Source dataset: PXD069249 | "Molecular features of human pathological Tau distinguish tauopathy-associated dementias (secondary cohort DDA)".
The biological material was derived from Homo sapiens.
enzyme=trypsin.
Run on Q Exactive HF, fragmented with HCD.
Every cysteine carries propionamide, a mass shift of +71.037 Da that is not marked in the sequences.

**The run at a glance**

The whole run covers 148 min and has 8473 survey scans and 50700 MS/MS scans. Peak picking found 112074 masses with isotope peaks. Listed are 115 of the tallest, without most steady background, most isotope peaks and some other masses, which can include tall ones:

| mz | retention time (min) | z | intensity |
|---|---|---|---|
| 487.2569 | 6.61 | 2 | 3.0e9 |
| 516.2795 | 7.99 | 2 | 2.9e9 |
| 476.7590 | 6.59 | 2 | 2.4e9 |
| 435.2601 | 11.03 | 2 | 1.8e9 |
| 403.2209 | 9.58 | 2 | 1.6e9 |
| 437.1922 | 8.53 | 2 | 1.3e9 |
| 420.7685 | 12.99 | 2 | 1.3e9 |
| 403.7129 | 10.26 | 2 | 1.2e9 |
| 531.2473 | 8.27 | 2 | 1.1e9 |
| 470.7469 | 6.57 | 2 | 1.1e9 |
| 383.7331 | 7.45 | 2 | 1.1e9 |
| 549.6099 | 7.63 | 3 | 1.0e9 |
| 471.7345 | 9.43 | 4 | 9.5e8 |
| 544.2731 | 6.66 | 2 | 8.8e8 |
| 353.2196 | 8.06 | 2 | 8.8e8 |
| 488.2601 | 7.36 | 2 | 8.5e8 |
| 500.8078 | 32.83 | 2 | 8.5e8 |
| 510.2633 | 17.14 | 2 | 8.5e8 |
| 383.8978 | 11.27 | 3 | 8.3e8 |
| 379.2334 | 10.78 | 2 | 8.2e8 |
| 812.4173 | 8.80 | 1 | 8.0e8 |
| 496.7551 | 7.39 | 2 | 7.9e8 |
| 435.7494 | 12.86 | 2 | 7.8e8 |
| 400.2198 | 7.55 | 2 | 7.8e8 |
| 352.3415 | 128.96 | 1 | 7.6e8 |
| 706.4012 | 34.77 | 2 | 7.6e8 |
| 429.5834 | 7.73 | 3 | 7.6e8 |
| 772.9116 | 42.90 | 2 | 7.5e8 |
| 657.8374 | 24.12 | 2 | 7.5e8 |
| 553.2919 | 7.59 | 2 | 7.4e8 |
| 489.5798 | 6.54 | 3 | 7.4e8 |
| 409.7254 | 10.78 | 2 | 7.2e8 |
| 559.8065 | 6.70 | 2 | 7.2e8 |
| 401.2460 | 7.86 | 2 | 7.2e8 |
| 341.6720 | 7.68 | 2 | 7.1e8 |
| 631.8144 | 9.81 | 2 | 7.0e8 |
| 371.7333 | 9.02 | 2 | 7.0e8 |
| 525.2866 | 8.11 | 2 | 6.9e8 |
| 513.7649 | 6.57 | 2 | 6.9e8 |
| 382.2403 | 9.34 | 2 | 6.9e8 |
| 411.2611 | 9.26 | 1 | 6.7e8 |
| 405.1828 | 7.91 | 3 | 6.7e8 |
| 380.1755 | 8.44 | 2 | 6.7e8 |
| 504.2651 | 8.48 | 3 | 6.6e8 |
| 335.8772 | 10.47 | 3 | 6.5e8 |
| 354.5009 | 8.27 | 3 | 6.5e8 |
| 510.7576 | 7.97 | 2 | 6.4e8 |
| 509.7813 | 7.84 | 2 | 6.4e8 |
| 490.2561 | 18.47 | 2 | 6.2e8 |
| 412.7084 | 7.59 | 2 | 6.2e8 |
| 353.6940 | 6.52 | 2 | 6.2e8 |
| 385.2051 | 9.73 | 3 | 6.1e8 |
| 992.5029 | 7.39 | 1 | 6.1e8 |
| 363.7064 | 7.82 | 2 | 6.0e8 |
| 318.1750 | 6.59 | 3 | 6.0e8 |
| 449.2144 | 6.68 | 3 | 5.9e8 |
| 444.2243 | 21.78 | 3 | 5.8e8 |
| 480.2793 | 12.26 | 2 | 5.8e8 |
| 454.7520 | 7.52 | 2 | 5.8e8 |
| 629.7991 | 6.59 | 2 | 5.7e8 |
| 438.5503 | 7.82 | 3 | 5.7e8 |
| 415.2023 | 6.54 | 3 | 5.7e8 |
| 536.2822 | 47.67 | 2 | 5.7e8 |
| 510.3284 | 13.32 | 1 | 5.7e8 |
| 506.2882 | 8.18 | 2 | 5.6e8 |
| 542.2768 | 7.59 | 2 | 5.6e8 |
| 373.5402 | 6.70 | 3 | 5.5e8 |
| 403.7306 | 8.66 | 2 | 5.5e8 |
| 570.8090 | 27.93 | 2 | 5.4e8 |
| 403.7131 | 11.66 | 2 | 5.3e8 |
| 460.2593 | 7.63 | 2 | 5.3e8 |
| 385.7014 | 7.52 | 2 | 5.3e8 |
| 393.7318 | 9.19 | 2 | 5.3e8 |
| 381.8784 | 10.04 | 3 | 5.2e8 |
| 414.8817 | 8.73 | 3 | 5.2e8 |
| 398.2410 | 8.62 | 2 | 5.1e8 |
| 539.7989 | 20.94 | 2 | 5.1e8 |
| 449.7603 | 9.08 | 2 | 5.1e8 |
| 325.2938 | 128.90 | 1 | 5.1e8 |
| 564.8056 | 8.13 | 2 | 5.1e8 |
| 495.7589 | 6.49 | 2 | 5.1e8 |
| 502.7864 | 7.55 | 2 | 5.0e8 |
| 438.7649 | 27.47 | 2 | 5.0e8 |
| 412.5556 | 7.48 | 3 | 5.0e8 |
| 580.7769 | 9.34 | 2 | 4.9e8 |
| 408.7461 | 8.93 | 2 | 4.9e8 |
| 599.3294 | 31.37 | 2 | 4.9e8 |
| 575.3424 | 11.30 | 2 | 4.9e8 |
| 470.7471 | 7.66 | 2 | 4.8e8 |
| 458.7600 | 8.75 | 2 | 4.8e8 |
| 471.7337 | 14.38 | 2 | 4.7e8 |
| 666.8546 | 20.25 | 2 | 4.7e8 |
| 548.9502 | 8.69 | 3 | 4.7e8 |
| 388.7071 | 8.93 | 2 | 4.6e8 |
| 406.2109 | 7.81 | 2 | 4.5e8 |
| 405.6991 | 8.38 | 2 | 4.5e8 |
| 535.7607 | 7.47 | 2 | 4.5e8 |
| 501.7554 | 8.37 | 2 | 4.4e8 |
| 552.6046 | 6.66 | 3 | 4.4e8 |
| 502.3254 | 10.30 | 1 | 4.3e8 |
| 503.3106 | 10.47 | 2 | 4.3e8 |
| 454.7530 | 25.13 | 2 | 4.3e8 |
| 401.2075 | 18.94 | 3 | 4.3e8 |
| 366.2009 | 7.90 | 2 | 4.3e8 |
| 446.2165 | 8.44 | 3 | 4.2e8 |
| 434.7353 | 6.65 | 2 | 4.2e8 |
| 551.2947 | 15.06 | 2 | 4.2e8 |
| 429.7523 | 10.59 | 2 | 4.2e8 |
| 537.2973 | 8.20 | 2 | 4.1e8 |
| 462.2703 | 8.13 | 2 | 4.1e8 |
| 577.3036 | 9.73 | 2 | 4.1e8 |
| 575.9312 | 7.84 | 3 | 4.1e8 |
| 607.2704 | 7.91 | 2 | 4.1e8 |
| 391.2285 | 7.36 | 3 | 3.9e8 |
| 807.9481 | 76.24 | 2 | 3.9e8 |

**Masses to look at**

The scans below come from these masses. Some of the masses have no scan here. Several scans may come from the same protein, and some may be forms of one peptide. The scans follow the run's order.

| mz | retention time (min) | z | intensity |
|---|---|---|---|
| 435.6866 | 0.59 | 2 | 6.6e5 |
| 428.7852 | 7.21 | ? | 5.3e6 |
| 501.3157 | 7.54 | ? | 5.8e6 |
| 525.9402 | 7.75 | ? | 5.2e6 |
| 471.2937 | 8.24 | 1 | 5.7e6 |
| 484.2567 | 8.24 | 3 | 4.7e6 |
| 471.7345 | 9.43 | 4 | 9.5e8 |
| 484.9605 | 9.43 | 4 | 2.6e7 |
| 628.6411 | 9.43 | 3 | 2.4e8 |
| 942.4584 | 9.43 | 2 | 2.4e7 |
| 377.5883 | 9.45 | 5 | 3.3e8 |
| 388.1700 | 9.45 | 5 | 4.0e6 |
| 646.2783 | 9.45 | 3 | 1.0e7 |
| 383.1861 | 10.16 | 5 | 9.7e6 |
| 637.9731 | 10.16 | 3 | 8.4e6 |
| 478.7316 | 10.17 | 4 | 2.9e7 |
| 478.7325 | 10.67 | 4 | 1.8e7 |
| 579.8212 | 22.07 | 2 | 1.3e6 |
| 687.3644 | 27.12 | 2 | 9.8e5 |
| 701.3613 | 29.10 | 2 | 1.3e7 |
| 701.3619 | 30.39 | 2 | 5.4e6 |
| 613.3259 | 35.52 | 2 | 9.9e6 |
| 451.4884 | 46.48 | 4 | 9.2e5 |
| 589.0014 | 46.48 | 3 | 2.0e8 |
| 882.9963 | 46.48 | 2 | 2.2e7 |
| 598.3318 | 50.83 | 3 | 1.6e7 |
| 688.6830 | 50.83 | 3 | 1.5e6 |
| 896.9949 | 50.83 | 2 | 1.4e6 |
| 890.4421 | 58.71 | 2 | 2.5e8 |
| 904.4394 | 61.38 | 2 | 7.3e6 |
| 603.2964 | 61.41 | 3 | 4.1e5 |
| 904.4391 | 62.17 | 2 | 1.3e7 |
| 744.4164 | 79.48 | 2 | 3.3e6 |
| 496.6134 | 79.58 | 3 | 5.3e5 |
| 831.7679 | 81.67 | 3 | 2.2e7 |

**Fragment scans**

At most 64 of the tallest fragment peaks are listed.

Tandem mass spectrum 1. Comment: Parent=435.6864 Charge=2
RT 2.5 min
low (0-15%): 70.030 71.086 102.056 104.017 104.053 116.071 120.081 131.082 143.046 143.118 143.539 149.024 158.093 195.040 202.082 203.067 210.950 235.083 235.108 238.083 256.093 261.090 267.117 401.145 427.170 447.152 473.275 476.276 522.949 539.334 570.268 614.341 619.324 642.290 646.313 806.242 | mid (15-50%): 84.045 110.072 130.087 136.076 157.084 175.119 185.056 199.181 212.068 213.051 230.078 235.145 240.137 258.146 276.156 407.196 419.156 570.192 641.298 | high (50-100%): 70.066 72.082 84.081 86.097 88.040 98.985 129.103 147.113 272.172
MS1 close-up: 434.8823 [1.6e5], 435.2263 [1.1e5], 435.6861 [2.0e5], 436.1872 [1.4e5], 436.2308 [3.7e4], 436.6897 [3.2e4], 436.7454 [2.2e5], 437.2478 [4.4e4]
Likeliest peptide: DNAYMEK
Confidence: 99%
Matched peaks: 147.113 [y1], 129.103 [y1-H2O], 84.081 [Imm-K-NH3], 88.040 [a1], 230.078 [b2], 407.196 [y3], 136.076 [Imm-Y], 130.087 [y1-NH3], 276.156 [y2], 258.146 [y2-H2O], 84.045 [Imm-E-H2O], 212.068 [b2-H2O], 641.298 [y5], 213.051 [b2-NH3], 104.053 [Imm-M], 427.170 [prec-NH3 2+], 202.082 [a2], 102.056 [Imm-E], 447.152 [b4-NH3]

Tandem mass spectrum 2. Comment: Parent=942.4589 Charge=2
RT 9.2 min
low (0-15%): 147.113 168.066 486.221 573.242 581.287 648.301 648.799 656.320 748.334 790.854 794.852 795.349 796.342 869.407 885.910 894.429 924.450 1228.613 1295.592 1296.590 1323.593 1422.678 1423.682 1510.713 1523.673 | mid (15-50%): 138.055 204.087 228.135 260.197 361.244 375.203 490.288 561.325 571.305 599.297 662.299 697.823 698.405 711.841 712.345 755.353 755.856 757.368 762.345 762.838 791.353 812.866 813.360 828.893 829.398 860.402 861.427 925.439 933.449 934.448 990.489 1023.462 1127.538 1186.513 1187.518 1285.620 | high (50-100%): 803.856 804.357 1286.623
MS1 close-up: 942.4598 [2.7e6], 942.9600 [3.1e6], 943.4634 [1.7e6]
Likeliest peptide: LNFSHGTHEYHAETIK
Confidence: 99%
Matched peaks: 804.357 [b14-NH3 2+], 803.856 [b14-H2O 2+], 1286.623 [y11 isotope], 1285.620 [y11], 228.135 [b2], 933.449 [prec-H2O 2+], 361.244 [y3], 561.325 [y5], 762.345 [b13 2+], 812.866 [b14 2+], 712.345 [y12 2+ isotope], 1023.462 [b9], 755.856 [y13 2+ isotope], 1187.518 [b10 isotope], 860.402 [b15-H2O 2+], 1186.513 [b10], 697.823 [b12 2+], 662.299 [b11 2+], 829.398 [y14 2+ isotope], 755.353 [y13 2+], 1127.538 [y9], 757.368 [b7], 490.288 [y4], 711.841 [y12 2+], 828.893 [y14 2+], 375.203 [b3], 990.489 [y8], 599.297 [b5], 260.197 [y2], 147.113 [y1], 1228.613 [y10], 1423.682 [y12 isotope], 869.407 [b15 2+], 1323.593 [b11], 1422.678 [y12], 1296.590 [a11 isotope], 894.429 [b8], 885.910 [y15 2+], 656.320 [b6], 1295.592 [a11], 581.287 [b5-H2O], 1523.673 [b13]

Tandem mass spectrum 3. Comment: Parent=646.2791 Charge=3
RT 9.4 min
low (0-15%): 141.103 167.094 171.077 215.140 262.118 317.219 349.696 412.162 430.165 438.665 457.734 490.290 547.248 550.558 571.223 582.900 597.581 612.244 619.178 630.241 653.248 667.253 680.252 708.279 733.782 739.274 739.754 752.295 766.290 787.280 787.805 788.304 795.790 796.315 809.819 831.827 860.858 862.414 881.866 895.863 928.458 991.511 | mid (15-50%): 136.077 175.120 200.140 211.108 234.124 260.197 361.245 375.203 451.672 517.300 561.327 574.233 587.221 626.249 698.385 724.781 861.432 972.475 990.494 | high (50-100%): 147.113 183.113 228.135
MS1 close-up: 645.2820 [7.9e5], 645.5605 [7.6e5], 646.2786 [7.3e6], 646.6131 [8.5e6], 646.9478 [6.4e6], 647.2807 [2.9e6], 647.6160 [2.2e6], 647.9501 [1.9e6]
Against scan 2, the neutral mass is about 52.91 Da heavier. Recurring here: scan 2's b2, b3, y1, y2, y3, y4 and y5. Moved by the same mass, divided by the ion's charge: that scan's b15 2+ to 895.863.
Likeliest peptide: LNFSHGTHEYHAETIK with an iron(III) ion in place of three protons (+52.911 Da) (unlocalised)
Confidence: 90%
Matched peaks: 228.135 [b2], 147.113 [y1], 561.327 [y5], 211.108 [b2-NH3], 200.140 [a2], 260.197 [y2], 375.203 [b3], 698.385 [y6], 361.245 [y3], 136.077 [Imm-Y], 234.124 [int NF-CO], 215.140 [int TI], 262.118 [int NF], 490.290 [y4], 895.863 [b15 2+], 349.696 [y6 2+]

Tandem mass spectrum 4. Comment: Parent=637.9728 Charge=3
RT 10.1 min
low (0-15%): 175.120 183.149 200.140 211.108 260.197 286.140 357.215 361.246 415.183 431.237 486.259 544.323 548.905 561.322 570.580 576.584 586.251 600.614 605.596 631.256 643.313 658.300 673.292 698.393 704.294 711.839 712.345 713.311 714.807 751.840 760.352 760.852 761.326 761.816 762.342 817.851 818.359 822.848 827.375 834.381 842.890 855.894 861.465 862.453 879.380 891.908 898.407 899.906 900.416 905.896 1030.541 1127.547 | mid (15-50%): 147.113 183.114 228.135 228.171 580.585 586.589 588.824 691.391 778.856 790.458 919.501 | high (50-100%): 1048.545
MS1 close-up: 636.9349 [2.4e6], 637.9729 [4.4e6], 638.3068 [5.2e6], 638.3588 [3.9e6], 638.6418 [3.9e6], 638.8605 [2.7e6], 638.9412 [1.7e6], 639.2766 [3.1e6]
Against scan 2, this peptide measures about 27.99 Da heavier. The peaks in common include that scan's b2, y1, y2, y3, y5, y9 and y12 2+. Moved by the same mass, divided by the ion's charge: that scan's y14 2+ to 842.890, y15 2+ to 899.906.
Likeliest peptide: LNFS[Formyl]HGTHEYHAETIK
Confidence: 85%
Close rivals: something else 15%
Matched peaks: 228.135 [b2], 147.113 [y1], 712.345 [y12 2+ isotope], 842.890 [y14 2+], 834.381 [y14-NH3 2+], 561.322 [y5], 760.852 [y13-NH3 2+], 899.906 [y15 2+], 211.108 [b2-NH3], 698.393 [y6], 361.246 [y3], 711.839 [y12 2+], 818.359 [b14-NH3 2+], 817.851 [b14-H2O 2+], 760.352 [y13-H2O 2+], 1127.547 [y9], 643.313 [y11 2+], 260.197 [y2], 200.140 [a2]

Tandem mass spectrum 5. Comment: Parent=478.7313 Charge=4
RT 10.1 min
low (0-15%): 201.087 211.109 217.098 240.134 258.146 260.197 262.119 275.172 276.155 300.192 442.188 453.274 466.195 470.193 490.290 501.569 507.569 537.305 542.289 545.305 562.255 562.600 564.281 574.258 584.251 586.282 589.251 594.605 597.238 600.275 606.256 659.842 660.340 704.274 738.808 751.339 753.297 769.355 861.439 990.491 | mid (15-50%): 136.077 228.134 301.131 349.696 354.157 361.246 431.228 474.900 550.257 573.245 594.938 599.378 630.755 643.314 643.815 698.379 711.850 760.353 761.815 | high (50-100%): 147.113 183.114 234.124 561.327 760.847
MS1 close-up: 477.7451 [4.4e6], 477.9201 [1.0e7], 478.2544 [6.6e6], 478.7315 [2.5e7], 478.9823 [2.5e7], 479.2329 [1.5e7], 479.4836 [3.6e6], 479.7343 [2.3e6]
The same neutral mass as scan 4, at another charge and at about the same time. Recurring here: scan 4's b2, y1, y2, y3, y5, y6, y11 2+ and y12 2+.
Likeliest peptide: LNFS[Formyl]HGTHEYHAETIK
Confidence: 90%
Matched peaks: 147.113 [y1], 234.124 [int NF-CO], 561.327 [y5], 760.847 [y13-NH3 2+], 643.815 [y11 2+ isotope], 643.314 [y11 2+], 349.696 [y6 2+], 760.353 [y13-H2O 2+], 698.379 [y6], 361.246 [y3], 136.077 [Imm-Y], 711.850 [y12 2+], 301.131 [int YH], 474.900 [y12 3+], 431.228 [y7 2+], 228.134 [b2], 990.491 [y8], 211.109 [b2-NH3], 564.281 [y9 2+], 562.255 [y14 3+], 769.355 [y13 2+], 262.119 [int NF], 490.290 [y4], 600.275 [y15 3+], 201.087 [int AE], 861.439 [y7], 260.197 [y2]

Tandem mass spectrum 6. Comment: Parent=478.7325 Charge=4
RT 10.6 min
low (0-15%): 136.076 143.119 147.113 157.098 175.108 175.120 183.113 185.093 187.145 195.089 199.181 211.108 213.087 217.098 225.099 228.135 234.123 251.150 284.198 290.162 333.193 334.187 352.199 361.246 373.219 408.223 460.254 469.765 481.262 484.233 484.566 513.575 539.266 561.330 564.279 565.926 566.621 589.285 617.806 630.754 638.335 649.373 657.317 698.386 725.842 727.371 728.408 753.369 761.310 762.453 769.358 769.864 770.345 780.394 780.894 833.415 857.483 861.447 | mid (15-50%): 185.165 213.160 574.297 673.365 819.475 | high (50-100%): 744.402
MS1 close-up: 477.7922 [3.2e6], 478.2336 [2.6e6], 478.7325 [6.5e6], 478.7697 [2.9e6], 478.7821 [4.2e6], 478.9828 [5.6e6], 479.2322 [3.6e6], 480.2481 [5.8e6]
Likeliest peptide: LNFSHGT[Formyl]HEYHAETIK
Confidence: 35%
Close rivals: something else 65%
Matched peaks: 147.113 [y1], 484.566 [y12 3+ isotope], 484.233 [y12 3+], 136.076 [Imm-Y], 769.864 [y13 2+ isotope], 561.330 [y5], 698.386 [y6], 564.279 [y9 2+], 657.317 [y11 2+], 725.842 [y12 2+], 211.108 [b2-NH3], 769.358 [y13 2+], 228.135 [b2], 861.447 [y7], 361.246 [y3]

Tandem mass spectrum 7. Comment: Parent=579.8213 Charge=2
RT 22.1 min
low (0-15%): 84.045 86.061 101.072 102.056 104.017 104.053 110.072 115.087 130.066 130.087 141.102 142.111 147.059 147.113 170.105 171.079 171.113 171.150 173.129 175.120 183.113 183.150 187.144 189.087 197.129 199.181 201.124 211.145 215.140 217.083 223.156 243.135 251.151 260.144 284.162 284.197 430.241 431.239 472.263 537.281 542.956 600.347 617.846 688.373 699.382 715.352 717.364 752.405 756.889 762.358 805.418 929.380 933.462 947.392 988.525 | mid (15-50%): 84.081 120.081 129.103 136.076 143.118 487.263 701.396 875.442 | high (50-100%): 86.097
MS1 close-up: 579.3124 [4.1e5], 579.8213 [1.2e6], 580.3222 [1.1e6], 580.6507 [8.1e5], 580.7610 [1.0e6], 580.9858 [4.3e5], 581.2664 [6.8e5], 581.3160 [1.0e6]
Likeliest peptide: GIICTIGPASR
Confidence: 99%
Matched peaks: 86.097 [Imm-L/I], 487.263 [y5], 875.442 [y8], 701.396 [y7], 143.118 [a2], 600.347 [y6], 175.120 [y1], 171.113 [b2], 430.241 [y4], 988.525 [y9], 215.140 [int TI], 284.197 [b3], 187.144 [int TI-CO], 197.129 [int TI-H2O]

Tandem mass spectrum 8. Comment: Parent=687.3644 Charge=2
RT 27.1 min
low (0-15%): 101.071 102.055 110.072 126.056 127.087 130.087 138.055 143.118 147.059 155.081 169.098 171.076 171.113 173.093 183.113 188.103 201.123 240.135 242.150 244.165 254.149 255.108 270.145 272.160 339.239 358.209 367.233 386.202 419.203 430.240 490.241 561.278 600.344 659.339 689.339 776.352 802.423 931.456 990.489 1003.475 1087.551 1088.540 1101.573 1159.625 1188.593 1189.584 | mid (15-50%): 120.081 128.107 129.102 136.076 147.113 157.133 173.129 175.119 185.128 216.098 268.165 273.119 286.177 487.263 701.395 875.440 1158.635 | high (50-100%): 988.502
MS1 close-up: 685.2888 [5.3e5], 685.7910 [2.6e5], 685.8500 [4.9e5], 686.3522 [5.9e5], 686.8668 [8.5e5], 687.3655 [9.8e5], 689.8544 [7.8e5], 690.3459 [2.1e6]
Relative to scan 7, the neutral mass is about 215.09 Da heavier. Recurring here: scan 7's y1, y4, y5, y6, y7 and y8. Shifted by that mass: scan 7's b2 to 386.202 (b4 here).
Likeliest peptide: NTGIICTIGPASR
Confidence: 99%
Matched peaks: 875.440 [y8], 216.098 [b2], 273.119 [b3], 487.263 [y5], 268.165 [int IGP], 175.119 [y1], 701.395 [y7], 1158.635 [y11], 386.202 [b4], 600.344 [y6], 188.103 [a2], 255.108 [b3-H2O], 430.240 [y4], 272.160 [int TGI], 358.209 [a4], 254.149 [int TGI-H2O]

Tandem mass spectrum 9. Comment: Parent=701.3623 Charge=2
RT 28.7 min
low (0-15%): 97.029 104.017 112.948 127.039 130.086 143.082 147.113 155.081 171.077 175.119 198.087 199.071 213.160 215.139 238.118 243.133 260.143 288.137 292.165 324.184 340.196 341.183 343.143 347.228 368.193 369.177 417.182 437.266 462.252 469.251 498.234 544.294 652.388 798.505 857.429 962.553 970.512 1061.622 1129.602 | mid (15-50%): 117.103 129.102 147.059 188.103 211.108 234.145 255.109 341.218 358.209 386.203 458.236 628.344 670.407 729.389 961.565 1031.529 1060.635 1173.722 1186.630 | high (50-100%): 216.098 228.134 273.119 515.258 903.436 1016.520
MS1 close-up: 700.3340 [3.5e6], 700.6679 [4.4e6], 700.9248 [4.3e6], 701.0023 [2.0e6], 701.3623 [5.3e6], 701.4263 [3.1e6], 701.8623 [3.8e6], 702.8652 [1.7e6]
Relative to scan 8, the neutral mass is about 28.00 Da heavier. Recurring here: that scan's b2, b3, b4 and y1. Moved by the same mass: scan 8's y4 to 458.236, y5 to 515.258, y6 to 628.344, y7 to 729.389, y8 to 903.436.
Likeliest peptide: NTGIICTIGPAS[Formyl]R
Confidence: 85%
Close rivals: something else 15%
Matched peaks: 216.098 [b2], 903.436 [y8], 1016.520 [y9], 273.119 [b3], 515.258 [y5], 729.389 [y7], 386.203 [b4], 1186.630 [y11], 628.344 [y6], 255.109 [b3-H2O], 188.103 [a2], 358.209 [a4], 458.236 [y4], 198.087 [b2-H2O], 175.119 [y1], 498.234 [y5-NH3], 369.177 [b4-NH3], 199.071 [b2-NH3], 1129.602 [y10], 260.143 [int IC-CO], 215.139 [int TI], 288.137 [int IC], 155.081 [int GP], 368.193 [b4-H2O]

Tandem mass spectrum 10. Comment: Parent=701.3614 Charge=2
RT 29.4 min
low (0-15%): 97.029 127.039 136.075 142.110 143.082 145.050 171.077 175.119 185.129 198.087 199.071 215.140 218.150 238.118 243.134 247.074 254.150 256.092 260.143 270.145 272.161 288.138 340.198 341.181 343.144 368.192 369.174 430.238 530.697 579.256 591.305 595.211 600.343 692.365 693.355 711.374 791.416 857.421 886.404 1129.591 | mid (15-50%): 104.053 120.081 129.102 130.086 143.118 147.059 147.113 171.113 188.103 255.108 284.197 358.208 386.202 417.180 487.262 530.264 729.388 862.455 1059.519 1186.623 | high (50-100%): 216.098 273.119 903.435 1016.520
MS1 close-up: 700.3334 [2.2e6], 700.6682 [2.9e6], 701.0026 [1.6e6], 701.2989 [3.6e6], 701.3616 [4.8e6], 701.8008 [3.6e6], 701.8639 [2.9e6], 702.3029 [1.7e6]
Same precursor as scan 9. A modification may sit on another residue here, which would move the fragments between the two sites. The peaks in common include that scan's b3, b4, y1, y7, y8, y9, y10 and y11.
Likeliest peptide: NTGIICT[Formyl]IGPASR
Confidence: 90%
Matched peaks: 903.435 [y8], 1016.520 [y9], 216.098 [b2], 273.119 [b3], 143.118 [int GI-CO], 487.262 [y5], 386.202 [b4], 1186.623 [y11], 171.113 [int GI], 530.264 [int IICT[Formyl]], 284.197 [int GII], 729.388 [y7], 358.208 [a4], 255.108 [b3-H2O], 188.103 [a2], 417.180 [int ICT[Formyl]], 175.119 [y1], 711.374 [y7-H2O], 198.087 [b2-H2O], 260.143 [int IC-CO], 430.238 [y4], 1129.591 [y10], 199.071 [b2-NH3], 600.343 [y6], 243.134 [int T[Formyl]I], 272.161 [int TGI], 288.138 [int IC], 368.192 [b4-H2O], 256.092 [b3-NH3], 254.150 [int TGI-H2O], 215.140 [int T[Formyl]I-CO], 886.404 [y8-NH3], 369.174 [b4-NH3]

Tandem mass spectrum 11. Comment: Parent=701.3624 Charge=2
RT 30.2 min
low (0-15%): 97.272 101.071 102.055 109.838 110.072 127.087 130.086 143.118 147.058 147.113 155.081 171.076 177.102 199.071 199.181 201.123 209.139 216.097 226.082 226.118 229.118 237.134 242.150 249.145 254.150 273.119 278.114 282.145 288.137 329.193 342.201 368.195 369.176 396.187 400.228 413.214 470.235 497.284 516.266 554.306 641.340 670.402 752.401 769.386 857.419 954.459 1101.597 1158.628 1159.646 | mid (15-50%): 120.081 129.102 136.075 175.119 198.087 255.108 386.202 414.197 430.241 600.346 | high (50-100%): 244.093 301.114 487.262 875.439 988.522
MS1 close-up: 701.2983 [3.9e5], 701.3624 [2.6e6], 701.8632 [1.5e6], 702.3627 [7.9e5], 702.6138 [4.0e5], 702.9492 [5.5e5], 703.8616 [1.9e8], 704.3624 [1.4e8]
Same precursor as scan 10. A modification may sit on another residue here, which would move the fragments between the two sites. The peaks in common include that scan's y1, y4, y5 and y6.
Likeliest peptide: NT[Formyl]GIICTIGPASR
Confidence: 70%
Close rivals: [Formyl]-NTGIICTIGPASR 15%
Matched peaks (top candidate): 875.439 [y8], 988.522 [y9], 244.093 [b2], 301.114 [b3], 487.262 [y5], 414.197 [b4], 386.202 [a4], 600.346 [y6], 175.119 [y1], 430.241 [y4], 216.097 [a2], 1158.628 [y11], 470.235 [y5-NH3], 127.087 [int GP-CO], 273.119 [a3], 226.082 [b2-H2O], 226.118 [int GPA], 155.081 [int GP], 1101.597 [y10], 413.214 [y4-NH3], 288.137 [int IC], 396.187 [b4-H2O]

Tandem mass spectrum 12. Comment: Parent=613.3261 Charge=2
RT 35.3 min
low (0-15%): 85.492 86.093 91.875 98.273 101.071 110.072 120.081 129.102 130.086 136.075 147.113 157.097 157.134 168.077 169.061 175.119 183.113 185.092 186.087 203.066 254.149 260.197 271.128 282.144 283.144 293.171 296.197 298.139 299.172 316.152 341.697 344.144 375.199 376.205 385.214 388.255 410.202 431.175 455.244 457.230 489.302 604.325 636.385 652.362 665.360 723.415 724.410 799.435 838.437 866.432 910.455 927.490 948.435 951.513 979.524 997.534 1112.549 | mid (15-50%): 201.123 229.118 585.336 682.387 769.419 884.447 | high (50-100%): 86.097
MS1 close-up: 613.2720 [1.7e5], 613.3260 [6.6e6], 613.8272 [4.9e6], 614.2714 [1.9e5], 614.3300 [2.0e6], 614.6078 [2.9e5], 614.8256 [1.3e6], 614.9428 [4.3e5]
Likeliest peptide: LDIDSPPIT[Formyl]AR
Confidence: 85%
Close rivals: something else 15%
Matched peaks: 86.097 [Imm-L/I], 682.387 [y6], 769.419 [y7], 229.118 [b2], 884.447 [y8], 201.123 [a2], 585.336 [y5], 341.697 [y6 2+], 997.534 [y9], 604.325 [prec-H2O 2+], 282.144 [int SPP], 175.119 [y1], 316.152 [int IDS], 431.175 [int DIDS], 866.432 [y8-H2O], 1112.549 [y10], 298.139 [int IDS-H2O], 203.066 [int DS], 457.230 [b4], 293.171 [y5 2+], 665.360 [y6-NH3], 376.205 [y7-H2O 2+], 185.092 [int SP], 344.144 [int DID], 157.097 [int SP-CO], 979.524 [y9-H2O], 385.214 [y7 2+], 375.199 [y3]

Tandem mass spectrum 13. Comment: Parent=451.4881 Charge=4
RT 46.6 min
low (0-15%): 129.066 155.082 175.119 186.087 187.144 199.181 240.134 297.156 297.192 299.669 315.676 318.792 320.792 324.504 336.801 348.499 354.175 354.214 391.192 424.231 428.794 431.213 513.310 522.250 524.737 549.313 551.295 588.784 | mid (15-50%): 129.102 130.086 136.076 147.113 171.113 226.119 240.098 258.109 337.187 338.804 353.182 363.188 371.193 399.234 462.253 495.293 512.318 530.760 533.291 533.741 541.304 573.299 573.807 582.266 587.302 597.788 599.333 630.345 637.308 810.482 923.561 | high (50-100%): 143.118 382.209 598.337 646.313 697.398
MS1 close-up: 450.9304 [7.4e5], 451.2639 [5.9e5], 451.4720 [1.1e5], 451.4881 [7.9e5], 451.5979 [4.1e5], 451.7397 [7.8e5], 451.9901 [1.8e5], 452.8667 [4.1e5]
Likeliest peptide: KGVNLPGAAVDLPAVSEK with a calcium ion in place of two protons (+37.947 Da) (unlocalised)
Confidence: 90%
Matched peaks: 382.209 [b4-NH3], 646.313 [y13 2+], 597.788 [y12 2+], 587.302 [b12 2+], 129.102 [y1-H2O], 147.113 [y1], 399.234 [b4], 530.760 [b11 2+], 363.188 [y3], 637.308 [y13-H2O 2+], 630.345 [y6], 512.318 [b5], 462.253 [y4], 533.291 [y5], 495.293 [b5-NH3], 130.086 [y1-NH3], 226.119 [int PGA], 588.784 [y12-H2O 2+], 315.676 [y6 2+], 297.156 [int PGAA], 522.250 [b11-NH3 2+]

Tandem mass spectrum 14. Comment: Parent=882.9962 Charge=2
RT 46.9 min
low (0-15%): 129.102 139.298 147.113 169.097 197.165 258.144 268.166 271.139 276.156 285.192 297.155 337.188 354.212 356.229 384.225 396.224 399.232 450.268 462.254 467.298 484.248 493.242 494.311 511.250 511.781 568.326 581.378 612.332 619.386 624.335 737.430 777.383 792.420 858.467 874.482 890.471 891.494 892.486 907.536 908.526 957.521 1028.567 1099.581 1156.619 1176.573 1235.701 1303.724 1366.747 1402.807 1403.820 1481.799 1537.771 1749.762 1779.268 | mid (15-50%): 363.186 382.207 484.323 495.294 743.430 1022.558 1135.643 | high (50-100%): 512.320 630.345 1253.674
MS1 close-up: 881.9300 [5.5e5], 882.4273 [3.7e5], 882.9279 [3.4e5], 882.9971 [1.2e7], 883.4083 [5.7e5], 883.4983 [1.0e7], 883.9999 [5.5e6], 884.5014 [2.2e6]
Compared with scan 13, this peptide measures about 37.95 Da lighter. The peaks in common include scan 13's b4, b5, y1, y3, y4 and y6. Shifted by that mass, divided by the ion's charge: scan 13's b11 2+ to 511.781, b12 2+ to 568.326.
Likeliest peptide: KGVNLPGAAVDLPAVSEK
Confidence: 99%
Matched peaks: 1253.674 [y13], 630.345 [y6], 512.320 [b5], 363.186 [y3], 495.294 [b5-NH3], 1022.558 [b11], 1135.643 [b12], 484.323 [a5], 382.207 [b4-NH3], 743.430 [y7], 858.467 [y8], 1303.724 [b14], 462.254 [y4], 1156.619 [y12], 874.482 [prec-NH3 2+], 511.250 [int PGAAVD], 271.139 [int GVN], 129.102 [y1-H2O], 147.113 [y1], 285.192 [b3], 1403.820 [b15 isotope], 396.224 [b9-NH3 2+], 1402.807 [b15], 907.536 [b10], 1028.567 [y10], 1366.747 [y14], 737.430 [b8], 169.097 [b2-NH3], 494.311 [b5-H2O], 957.521 [y9], 568.326 [b12 2+], 258.144 [y2-H2O], 399.232 [b4], 268.166 [b3-NH3], 1099.581 [y11], 384.225 [int GVNL], 297.155 [int PGAA], 276.156 [y2], 612.332 [y6-H2O], 511.781 [b11 2+]

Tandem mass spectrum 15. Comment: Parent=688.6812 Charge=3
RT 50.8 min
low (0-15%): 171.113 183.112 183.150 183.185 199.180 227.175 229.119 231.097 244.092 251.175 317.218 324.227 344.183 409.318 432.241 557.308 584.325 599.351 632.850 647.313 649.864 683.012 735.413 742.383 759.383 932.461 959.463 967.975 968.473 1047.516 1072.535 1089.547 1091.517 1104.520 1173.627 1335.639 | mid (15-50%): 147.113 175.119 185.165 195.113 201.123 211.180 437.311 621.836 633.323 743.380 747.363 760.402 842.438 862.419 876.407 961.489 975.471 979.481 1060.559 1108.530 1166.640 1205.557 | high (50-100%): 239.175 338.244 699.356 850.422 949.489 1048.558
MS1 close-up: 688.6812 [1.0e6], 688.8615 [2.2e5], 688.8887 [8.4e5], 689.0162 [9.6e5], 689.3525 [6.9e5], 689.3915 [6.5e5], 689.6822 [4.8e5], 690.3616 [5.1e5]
Likeliest peptide: QKGADFLVTEVENGGSLGS[Formyl]K
Confidence: 70%
Close rivals: QKGADFLVTEVENGGS[Formyl]LGSK 15%; something else 15%
Matched peaks (top candidate): 876.407 [y9], 747.363 [y8], 842.438 [b8-NH3], 147.113 [y1], 975.471 [y10], 633.323 [y7], 760.402 [b7], 743.380 [b7-NH3], 1205.557 [y12], 968.473 [y19 2+], 742.383 [b7-H2O], 959.463 [b19 2+], 1089.547 [b10], 1104.520 [y11], 647.313 [b6], 432.241 [y4], 244.092 [int GAD], 683.012 [prec-NH3 3+], 1072.535 [b10-NH3]

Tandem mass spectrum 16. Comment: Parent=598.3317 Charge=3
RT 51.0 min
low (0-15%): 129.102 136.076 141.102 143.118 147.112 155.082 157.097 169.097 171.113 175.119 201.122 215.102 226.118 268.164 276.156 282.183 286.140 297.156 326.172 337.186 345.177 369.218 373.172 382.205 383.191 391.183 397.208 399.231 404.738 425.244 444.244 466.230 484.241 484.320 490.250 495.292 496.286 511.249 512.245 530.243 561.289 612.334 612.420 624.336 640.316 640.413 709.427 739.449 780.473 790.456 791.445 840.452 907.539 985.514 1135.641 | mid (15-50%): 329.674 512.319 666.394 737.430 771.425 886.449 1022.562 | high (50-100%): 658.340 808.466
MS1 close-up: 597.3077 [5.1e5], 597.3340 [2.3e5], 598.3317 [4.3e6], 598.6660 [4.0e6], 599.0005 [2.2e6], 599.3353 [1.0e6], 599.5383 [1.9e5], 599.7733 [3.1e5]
Against scan 14, this peptide measures about 28.00 Da heavier. Shared peaks include that scan's b4, b5, b8, b10, b11, b12, y1 and y2. Shifted by that mass: that scan's y3 to 391.183, y4 to 490.250, y6 to 658.340, y7 to 771.425, y8 to 886.449.
Likeliest peptide: KGVNLPGAAVDLPAVS[Formyl]EK
Confidence: 85%
Close rivals: something else 15%
Matched peaks: 658.340 [y6], 808.466 [b9], 737.430 [b8], 886.449 [y8], 1022.562 [b11], 666.394 [b7], 329.674 [y6 2+], 512.319 [b5], 771.425 [y7], 490.250 [y4], 169.097 [b2-NH3], 561.289 [y5], 511.249 [int PGAAVD], 373.172 [y3-H2O], 268.164 [b3-NH3], 129.102 [y1-H2O], 780.473 [a9], 495.292 [b5-NH3], 985.514 [y9], 391.183 [y3], 147.112 [y1], 286.140 [int AVD], 369.218 [b8 2+], 143.118 [int AV-CO], 215.102 [int VD], 297.156 [int PGAA], 397.208 [int DLPA], 907.539 [b10], 791.445 [b9-NH3], 171.113 [int AV], 399.231 [b4], 404.738 [b9 2+], 226.118 [int PGA], 484.320 [a5], 382.205 [b4-NH3], 155.082 [int PG], 383.191 [int PAVS[Formyl]], 1135.641 [b12], 282.183 [int LPA], 157.097 [int GV], 326.172 [int DLP], 276.156 [y2], 790.456 [b9-H2O]

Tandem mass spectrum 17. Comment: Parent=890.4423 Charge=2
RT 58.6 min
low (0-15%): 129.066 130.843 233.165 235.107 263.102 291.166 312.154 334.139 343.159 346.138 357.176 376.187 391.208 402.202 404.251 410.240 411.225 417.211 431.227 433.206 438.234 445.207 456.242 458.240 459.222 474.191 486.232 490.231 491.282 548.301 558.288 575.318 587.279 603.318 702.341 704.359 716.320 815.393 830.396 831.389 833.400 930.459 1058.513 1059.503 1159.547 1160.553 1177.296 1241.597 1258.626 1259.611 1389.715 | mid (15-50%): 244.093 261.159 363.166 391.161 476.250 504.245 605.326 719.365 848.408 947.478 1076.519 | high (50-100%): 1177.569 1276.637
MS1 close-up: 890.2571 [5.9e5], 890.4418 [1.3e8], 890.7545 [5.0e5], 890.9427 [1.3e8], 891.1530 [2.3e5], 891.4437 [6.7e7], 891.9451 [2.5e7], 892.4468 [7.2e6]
Likeliest peptide: GADFLVTEVENGGSLGSK
Confidence: 99%
Matched peaks: 1177.569 [y12], 1276.637 [y13], 947.478 [y10], 244.093 [b3], 848.408 [y9], 504.245 [b5], 1076.519 [y11], 719.365 [y8], 363.166 [a4], 476.250 [a5], 391.161 [b4], 605.326 [y7], 261.159 [int FL], 291.166 [y3], 1389.715 [y14], 603.318 [b6], 233.165 [int FL-CO], 548.301 [y6], 404.251 [y4], 376.187 [int DFL], 263.102 [int DF], 830.396 [y9-H2O], 343.159 [int VEN], 1160.553 [y12-NH3], 1159.547 [y12-H2O], 491.282 [y5], 1259.611 [y13-NH3], 575.318 [a6], 235.107 [int DF-CO], 1258.626 [y13-H2O], 129.066 [b2], 1059.503 [y11-NH3], 831.389 [y9-NH3], 815.393 [b8-H2O], 702.341 [y8-NH3], 833.400 [b8], 1058.513 [y11-H2O], 704.359 [b7], 334.139 [int ADF], 486.232 [b5-H2O], 930.459 [y10-NH3]

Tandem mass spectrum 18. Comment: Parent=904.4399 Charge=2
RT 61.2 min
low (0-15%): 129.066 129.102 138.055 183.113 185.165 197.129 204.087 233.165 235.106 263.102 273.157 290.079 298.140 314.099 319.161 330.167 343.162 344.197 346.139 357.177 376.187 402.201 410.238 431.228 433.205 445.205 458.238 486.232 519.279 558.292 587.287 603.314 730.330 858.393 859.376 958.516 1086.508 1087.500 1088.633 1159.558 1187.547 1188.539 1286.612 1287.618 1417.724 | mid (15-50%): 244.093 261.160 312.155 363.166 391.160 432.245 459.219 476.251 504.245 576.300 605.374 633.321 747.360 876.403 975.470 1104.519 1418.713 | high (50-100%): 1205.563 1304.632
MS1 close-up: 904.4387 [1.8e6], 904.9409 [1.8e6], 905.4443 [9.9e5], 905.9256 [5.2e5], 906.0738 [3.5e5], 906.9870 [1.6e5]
Against scan 17, the neutral mass is about 28.00 Da heavier. The peaks in common include scan 17's b2, b3, b4, b5 and b6. Shifted by that mass: scan 17's y3 to 319.161, y4 to 432.245, y5 to 519.279, y6 to 576.300, y7 to 633.321.
Likeliest peptide: GADFLVTEVENGGSLGS[Formyl]K
Confidence: 85%
Close rivals: something else 15%
Matched peaks: 1205.563 [y12], 1304.632 [y13], 244.093 [b3], 504.245 [b5], 876.403 [y9], 975.470 [y10], 363.166 [a4], 1104.519 [y11], 747.360 [y8], 476.251 [a5], 633.321 [y7], 261.160 [int FL], 391.160 [b4], 576.300 [y6], 312.155 [int VTE-H2O], 432.245 [y4], 376.187 [int DFL], 1417.724 [y14], 319.161 [y3], 233.165 [int FL-CO], 858.393 [y9-H2O], 1188.539 [y12-NH3], 343.162 [int VEN], 263.102 [int DF], 235.106 [int DF-CO], 519.279 [y5], 558.292 [y6-H2O], 603.314 [b6], 1087.500 [y11-NH3], 1287.618 [y13-NH3], 1086.508 [y11-H2O], 129.066 [b2], 730.330 [y8-NH3], 1187.547 [y12-H2O], 129.102 [y1-H2O], 1286.612 [y13-H2O], 330.167 [int VTE], 486.232 [b5-H2O], 859.376 [y9-NH3]

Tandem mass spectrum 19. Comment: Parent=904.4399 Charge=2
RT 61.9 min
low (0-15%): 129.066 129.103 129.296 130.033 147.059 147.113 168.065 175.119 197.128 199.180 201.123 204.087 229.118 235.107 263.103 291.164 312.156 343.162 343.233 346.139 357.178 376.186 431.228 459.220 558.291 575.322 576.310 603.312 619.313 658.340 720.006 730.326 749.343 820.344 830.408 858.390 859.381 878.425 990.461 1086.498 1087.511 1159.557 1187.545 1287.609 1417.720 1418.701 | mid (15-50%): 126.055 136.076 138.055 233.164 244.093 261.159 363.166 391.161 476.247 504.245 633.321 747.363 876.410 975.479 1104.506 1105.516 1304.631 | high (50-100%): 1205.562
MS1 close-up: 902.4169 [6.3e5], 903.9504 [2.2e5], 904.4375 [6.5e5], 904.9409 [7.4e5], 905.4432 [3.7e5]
The same precursor as scan 18. A modification may sit on another residue here, which would move the fragments between the two sites. Shared peaks include scan 18's y7, y8, y9, y10, y11, y12, y13 and y14.
Likeliest peptide: GADFLVTEVENGGS[Formyl]LGSK
Confidence: 80%
Close rivals: GADFLVTEVENGGSLGS[Formyl]K 5%; something else 15%
Matched peaks (top candidate): 1205.562 [y12], 244.093 [b3], 1304.631 [y13], 975.479 [y10], 504.245 [b5], 876.410 [y9], 747.363 [y8], 476.247 [a5], 363.166 [a4], 233.164 [int FL-CO], 1104.506 [y11], 633.321 [y7], 391.161 [b4], 261.159 [int FL], 858.390 [y9-H2O], 129.103 [y1-H2O], 376.186 [int DFL], 147.113 [y1], 603.312 [b6], 235.107 [int DF-CO], 575.322 [a6], 343.162 [int VEN], 129.066 [b2], 558.291 [y6-H2O], 291.164 [y3], 859.381 [y9-NH3], 1287.609 [y13-NH3], 1187.545 [y12-H2O], 1417.720 [y14], 263.103 [int DF], 1086.498 [y11-H2O], 201.123 [int VT], 229.118 [int EV]

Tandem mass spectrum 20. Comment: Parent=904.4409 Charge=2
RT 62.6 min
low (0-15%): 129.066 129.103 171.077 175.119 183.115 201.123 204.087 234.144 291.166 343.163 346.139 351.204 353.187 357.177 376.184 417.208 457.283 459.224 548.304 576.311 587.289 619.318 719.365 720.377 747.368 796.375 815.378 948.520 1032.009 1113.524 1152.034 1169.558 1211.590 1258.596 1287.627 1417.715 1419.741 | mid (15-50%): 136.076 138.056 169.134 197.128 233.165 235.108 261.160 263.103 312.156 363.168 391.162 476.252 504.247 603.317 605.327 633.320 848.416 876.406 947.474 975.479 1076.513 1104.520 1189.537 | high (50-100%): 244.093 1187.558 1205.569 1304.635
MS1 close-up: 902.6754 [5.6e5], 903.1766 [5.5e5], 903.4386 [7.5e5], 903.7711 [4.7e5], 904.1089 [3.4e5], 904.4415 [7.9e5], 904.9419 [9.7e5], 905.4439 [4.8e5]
Likeliest peptide: GADFLVT[Formyl]EVENGGSLGSK
Confidence: 45%
Close rivals: GADFLVTEVENGGS[Formyl]LGSK 20%; something else 35%
Matched peaks (top candidate): 1205.569 [y12], 1304.635 [y13], 244.093 [b3], 1187.558 [y12-H2O], 363.168 [a4], 504.247 [b5], 263.103 [int DF], 476.252 [a5], 947.474 [y10], 848.416 [y9], 391.162 [b4], 261.160 [int FL], 233.165 [int FL-CO], 603.317 [b6], 605.327 [y7], 235.108 [int DF-CO], 1076.513 [y11], 719.365 [y8], 1287.627 [y13-NH3], 291.166 [y3], 129.066 [b2], 1417.715 [y14], 376.184 [int DFL], 201.123 [int SL], 343.163 [int VEN], 129.103 [y1-H2O], 234.144 [y2], 183.115 [int SL-H2O], 548.304 [y6]

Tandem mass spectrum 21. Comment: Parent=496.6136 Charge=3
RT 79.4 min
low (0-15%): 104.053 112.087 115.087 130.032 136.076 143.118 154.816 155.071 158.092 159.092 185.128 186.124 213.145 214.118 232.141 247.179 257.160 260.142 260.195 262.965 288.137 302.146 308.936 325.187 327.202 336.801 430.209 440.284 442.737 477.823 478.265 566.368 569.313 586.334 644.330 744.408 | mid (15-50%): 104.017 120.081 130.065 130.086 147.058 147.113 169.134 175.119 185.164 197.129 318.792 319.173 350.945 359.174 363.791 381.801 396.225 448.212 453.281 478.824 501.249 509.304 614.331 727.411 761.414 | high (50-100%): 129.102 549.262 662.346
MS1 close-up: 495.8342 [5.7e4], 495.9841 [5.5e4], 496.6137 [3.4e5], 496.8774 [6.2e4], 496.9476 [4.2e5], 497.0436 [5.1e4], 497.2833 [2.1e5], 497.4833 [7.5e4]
Likeliest peptide: CLAAALIVLTESGR
Confidence: 99%
Matched peaks: 549.262 [y5], 662.346 [y6], 614.331 [b6], 761.414 [y7], 319.173 [y3], 448.212 [y4], 501.249 [b5], 147.058 [a1], 359.174 [b3], 175.119 [y1], 727.411 [b7], 158.092 [y1-NH3], 288.137 [b2], 260.142 [a2], 327.202 [int LAAA], 430.209 [b4], 644.330 [y6-H2O], 302.146 [y3-NH3], 586.334 [a6], 112.087 [Imm-R-NH3], 214.118 [int AAA], 185.128 [int LA], 232.141 [y2]

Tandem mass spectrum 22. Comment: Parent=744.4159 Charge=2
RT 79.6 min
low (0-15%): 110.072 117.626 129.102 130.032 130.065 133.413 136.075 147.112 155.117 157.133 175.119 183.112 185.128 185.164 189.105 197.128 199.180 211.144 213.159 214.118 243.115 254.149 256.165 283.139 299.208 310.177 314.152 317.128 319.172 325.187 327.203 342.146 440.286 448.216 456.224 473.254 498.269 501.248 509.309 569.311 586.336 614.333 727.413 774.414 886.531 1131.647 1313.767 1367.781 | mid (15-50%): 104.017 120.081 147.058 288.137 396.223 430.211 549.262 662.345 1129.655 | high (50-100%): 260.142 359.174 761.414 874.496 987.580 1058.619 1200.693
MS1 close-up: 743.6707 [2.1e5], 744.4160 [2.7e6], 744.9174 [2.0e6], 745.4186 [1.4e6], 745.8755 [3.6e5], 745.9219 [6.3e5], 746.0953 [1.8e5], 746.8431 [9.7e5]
Same neutral mass as scan 21, at another charge and at about the same time. Recurring here: that scan's b6, b7, y1, y3, y4, y5, y6 and y7.
Likeliest peptide: CLAAALIVLTESGR
Confidence: 99%
Matched peaks: 260.142 [a2], 1200.693 [y12], 359.174 [b3], 874.496 [y8], 987.580 [y9], 761.414 [y7], 1058.619 [y10], 288.137 [b2], 1129.655 [y11], 147.058 [a1], 662.345 [y6], 549.262 [y5], 430.211 [b4], 319.172 [y3], 501.248 [b5], 614.333 [b6], 327.203 [int LAAA], 175.119 [y1], 448.216 [y4], 256.165 [int LAA], 473.254 [a5], 214.118 [int AAA], 185.164 [int IV-CO], 586.336 [a6], 157.133 [int LA-CO], 1313.767 [y13], 213.159 [int IV], 727.413 [b7], 185.128 [int LA]

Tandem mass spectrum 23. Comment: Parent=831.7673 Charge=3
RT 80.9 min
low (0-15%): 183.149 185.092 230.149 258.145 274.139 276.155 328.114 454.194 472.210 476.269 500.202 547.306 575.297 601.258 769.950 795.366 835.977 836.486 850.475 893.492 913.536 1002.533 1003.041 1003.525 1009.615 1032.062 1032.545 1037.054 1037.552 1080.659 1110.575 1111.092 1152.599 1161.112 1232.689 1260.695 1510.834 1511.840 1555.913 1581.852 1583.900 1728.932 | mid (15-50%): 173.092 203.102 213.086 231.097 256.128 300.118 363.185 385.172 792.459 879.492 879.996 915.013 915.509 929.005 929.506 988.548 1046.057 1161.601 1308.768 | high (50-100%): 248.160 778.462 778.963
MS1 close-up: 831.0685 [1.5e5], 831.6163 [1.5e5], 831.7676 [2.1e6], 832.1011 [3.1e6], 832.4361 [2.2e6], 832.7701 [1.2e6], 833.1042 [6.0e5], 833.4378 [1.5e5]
Likeliest peptide: TATES[Formyl]FASDPILYRPVAVALDTK
Confidence: 70%
Close rivals: TATESFAS[Formyl]DPILYRPVAVALDTK 15%
Matched peaks (top candidate): 778.963 [y14 2+ isotope], 778.462 [y14 2+], 248.160 [y2], 173.092 [b2], 1046.057 [y19 2+], 915.509 [y17 2+ isotope], 879.996 [y16 2+ isotope], 915.013 [y17 2+], 256.128 [b3-H2O], 879.492 [y16 2+], 988.548 [y18 2+], 231.097 [int TE], 203.102 [int TE-CO], 363.185 [y3], 213.086 [int DP], 300.118 [int SDP], 385.172 [b4-H2O], 1110.575 [y20 2+], 1555.913 [y14], 274.139 [b3], 1037.552 [y19-NH3 2+], 1152.599 [y21-NH3 2+], 836.486 [y15 2+ isotope], 547.306 [y5], 1161.112 [y21 2+], 835.977 [y15 2+], 1037.054 [y19-H2O 2+], 230.149 [y2-H2O], 1232.689 [y11], 500.202 [b5-H2O], 476.269 [y4], 913.536 [y9], 185.092 [int DP-CO], 769.950 [y14-NH3 2+]

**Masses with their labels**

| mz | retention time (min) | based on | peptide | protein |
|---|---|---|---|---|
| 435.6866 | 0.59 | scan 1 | DNAYMEK | PKM |
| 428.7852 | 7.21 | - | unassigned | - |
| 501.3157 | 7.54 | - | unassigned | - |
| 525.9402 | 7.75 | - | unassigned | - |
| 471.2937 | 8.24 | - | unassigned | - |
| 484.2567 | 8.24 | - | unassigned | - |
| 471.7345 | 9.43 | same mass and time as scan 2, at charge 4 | LNFSHGTHEYHAETIK | PKM |
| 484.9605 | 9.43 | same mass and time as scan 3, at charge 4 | LNFSHGTHEYHAETIK, carrying an iron(III) ion in place of three protons (+52.911 Da) at an undetermined site | PKM |
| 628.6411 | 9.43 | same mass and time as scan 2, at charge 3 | LNFSHGTHEYHAETIK | PKM |
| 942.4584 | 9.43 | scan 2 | LNFSHGTHEYHAETIK | PKM |
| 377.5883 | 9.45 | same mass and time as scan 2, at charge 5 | LNFSHGTHEYHAETIK | PKM |
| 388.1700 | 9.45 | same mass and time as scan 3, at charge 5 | LNFSHGTHEYHAETIK, carrying an iron(III) ion in place of three protons (+52.911 Da) at an undetermined site | PKM |
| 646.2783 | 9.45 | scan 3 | LNFSHGTHEYHAETIK and an iron(III) ion in place of three protons (+52.911 Da), position not fixed by the fragments | PKM |
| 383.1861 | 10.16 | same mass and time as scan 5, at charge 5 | LNFS[Formyl]HGTHEYHAETIK | PKM |
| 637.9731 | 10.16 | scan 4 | LNFS[Formyl]HGTHEYHAETIK | PKM |
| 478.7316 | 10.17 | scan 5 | LNFS[Formyl]HGTHEYHAETIK | PKM |
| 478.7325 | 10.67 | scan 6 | LNFSHGT[Formyl]HEYHAETIK (only a guess) | PKM, if the peptide is right |
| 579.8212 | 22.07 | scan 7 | GIICTIGPASR | PKM |
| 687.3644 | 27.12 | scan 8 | NTGIICTIGPASR | PKM |
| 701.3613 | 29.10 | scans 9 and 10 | NTGIICT[Formyl]IGPASR | PKM |
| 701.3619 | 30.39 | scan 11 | NT[Formyl]GIICTIGPASR (site uncertain) | PKM |
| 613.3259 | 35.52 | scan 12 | LDIDSPPIT[Formyl]AR | PKM |
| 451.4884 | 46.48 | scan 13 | KGVNLPGAAVDLPAVSEK plus a calcium ion in place of two protons (+37.947 Da), site not determined | PKM |
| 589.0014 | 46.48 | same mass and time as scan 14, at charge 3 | KGVNLPGAAVDLPAVSEK | PKM |
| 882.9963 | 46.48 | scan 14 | KGVNLPGAAVDLPAVSEK | PKM |
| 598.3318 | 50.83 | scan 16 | KGVNLPGAAVDLPAVS[Formyl]EK | PKM |
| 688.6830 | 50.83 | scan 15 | QKGADFLVTEVENGGSLGS[Formyl]K (site uncertain) | PKM |
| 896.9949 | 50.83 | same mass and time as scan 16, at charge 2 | KGVNLPGAAVDLPAVS[Formyl]EK | PKM |
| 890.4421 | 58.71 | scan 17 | GADFLVTEVENGGSLGSK | PKM |
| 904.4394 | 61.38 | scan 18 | GADFLVTEVENGGSLGS[Formyl]K | PKM |
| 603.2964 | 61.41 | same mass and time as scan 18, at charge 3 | GADFLVTEVENGGSLGS[Formyl]K | PKM |
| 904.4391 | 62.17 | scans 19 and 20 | GADFLVTEVENGGS[Formyl]LGSK (site uncertain) | PKM |
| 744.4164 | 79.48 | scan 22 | CLAAALIVLTESGR | a variant or close relative of PKM |
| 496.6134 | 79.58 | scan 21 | CLAAALIVLTESGR | a variant or close relative of PKM |
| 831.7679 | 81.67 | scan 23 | TATES[Formyl]FASDPILYRPVAVALDTK (site uncertain) | PKM |

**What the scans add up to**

- Scans 1, 2, 3, 4, 5, 7, 8, 9, 10, 11, 12, 13, 14, 15, 16, 17, 18, 19, 21, 22 and 23: 10 peptides of Pyruvate kinase PKM (PKM, P14618) or of its close relatives. Scans 6 and 20 may belong here too.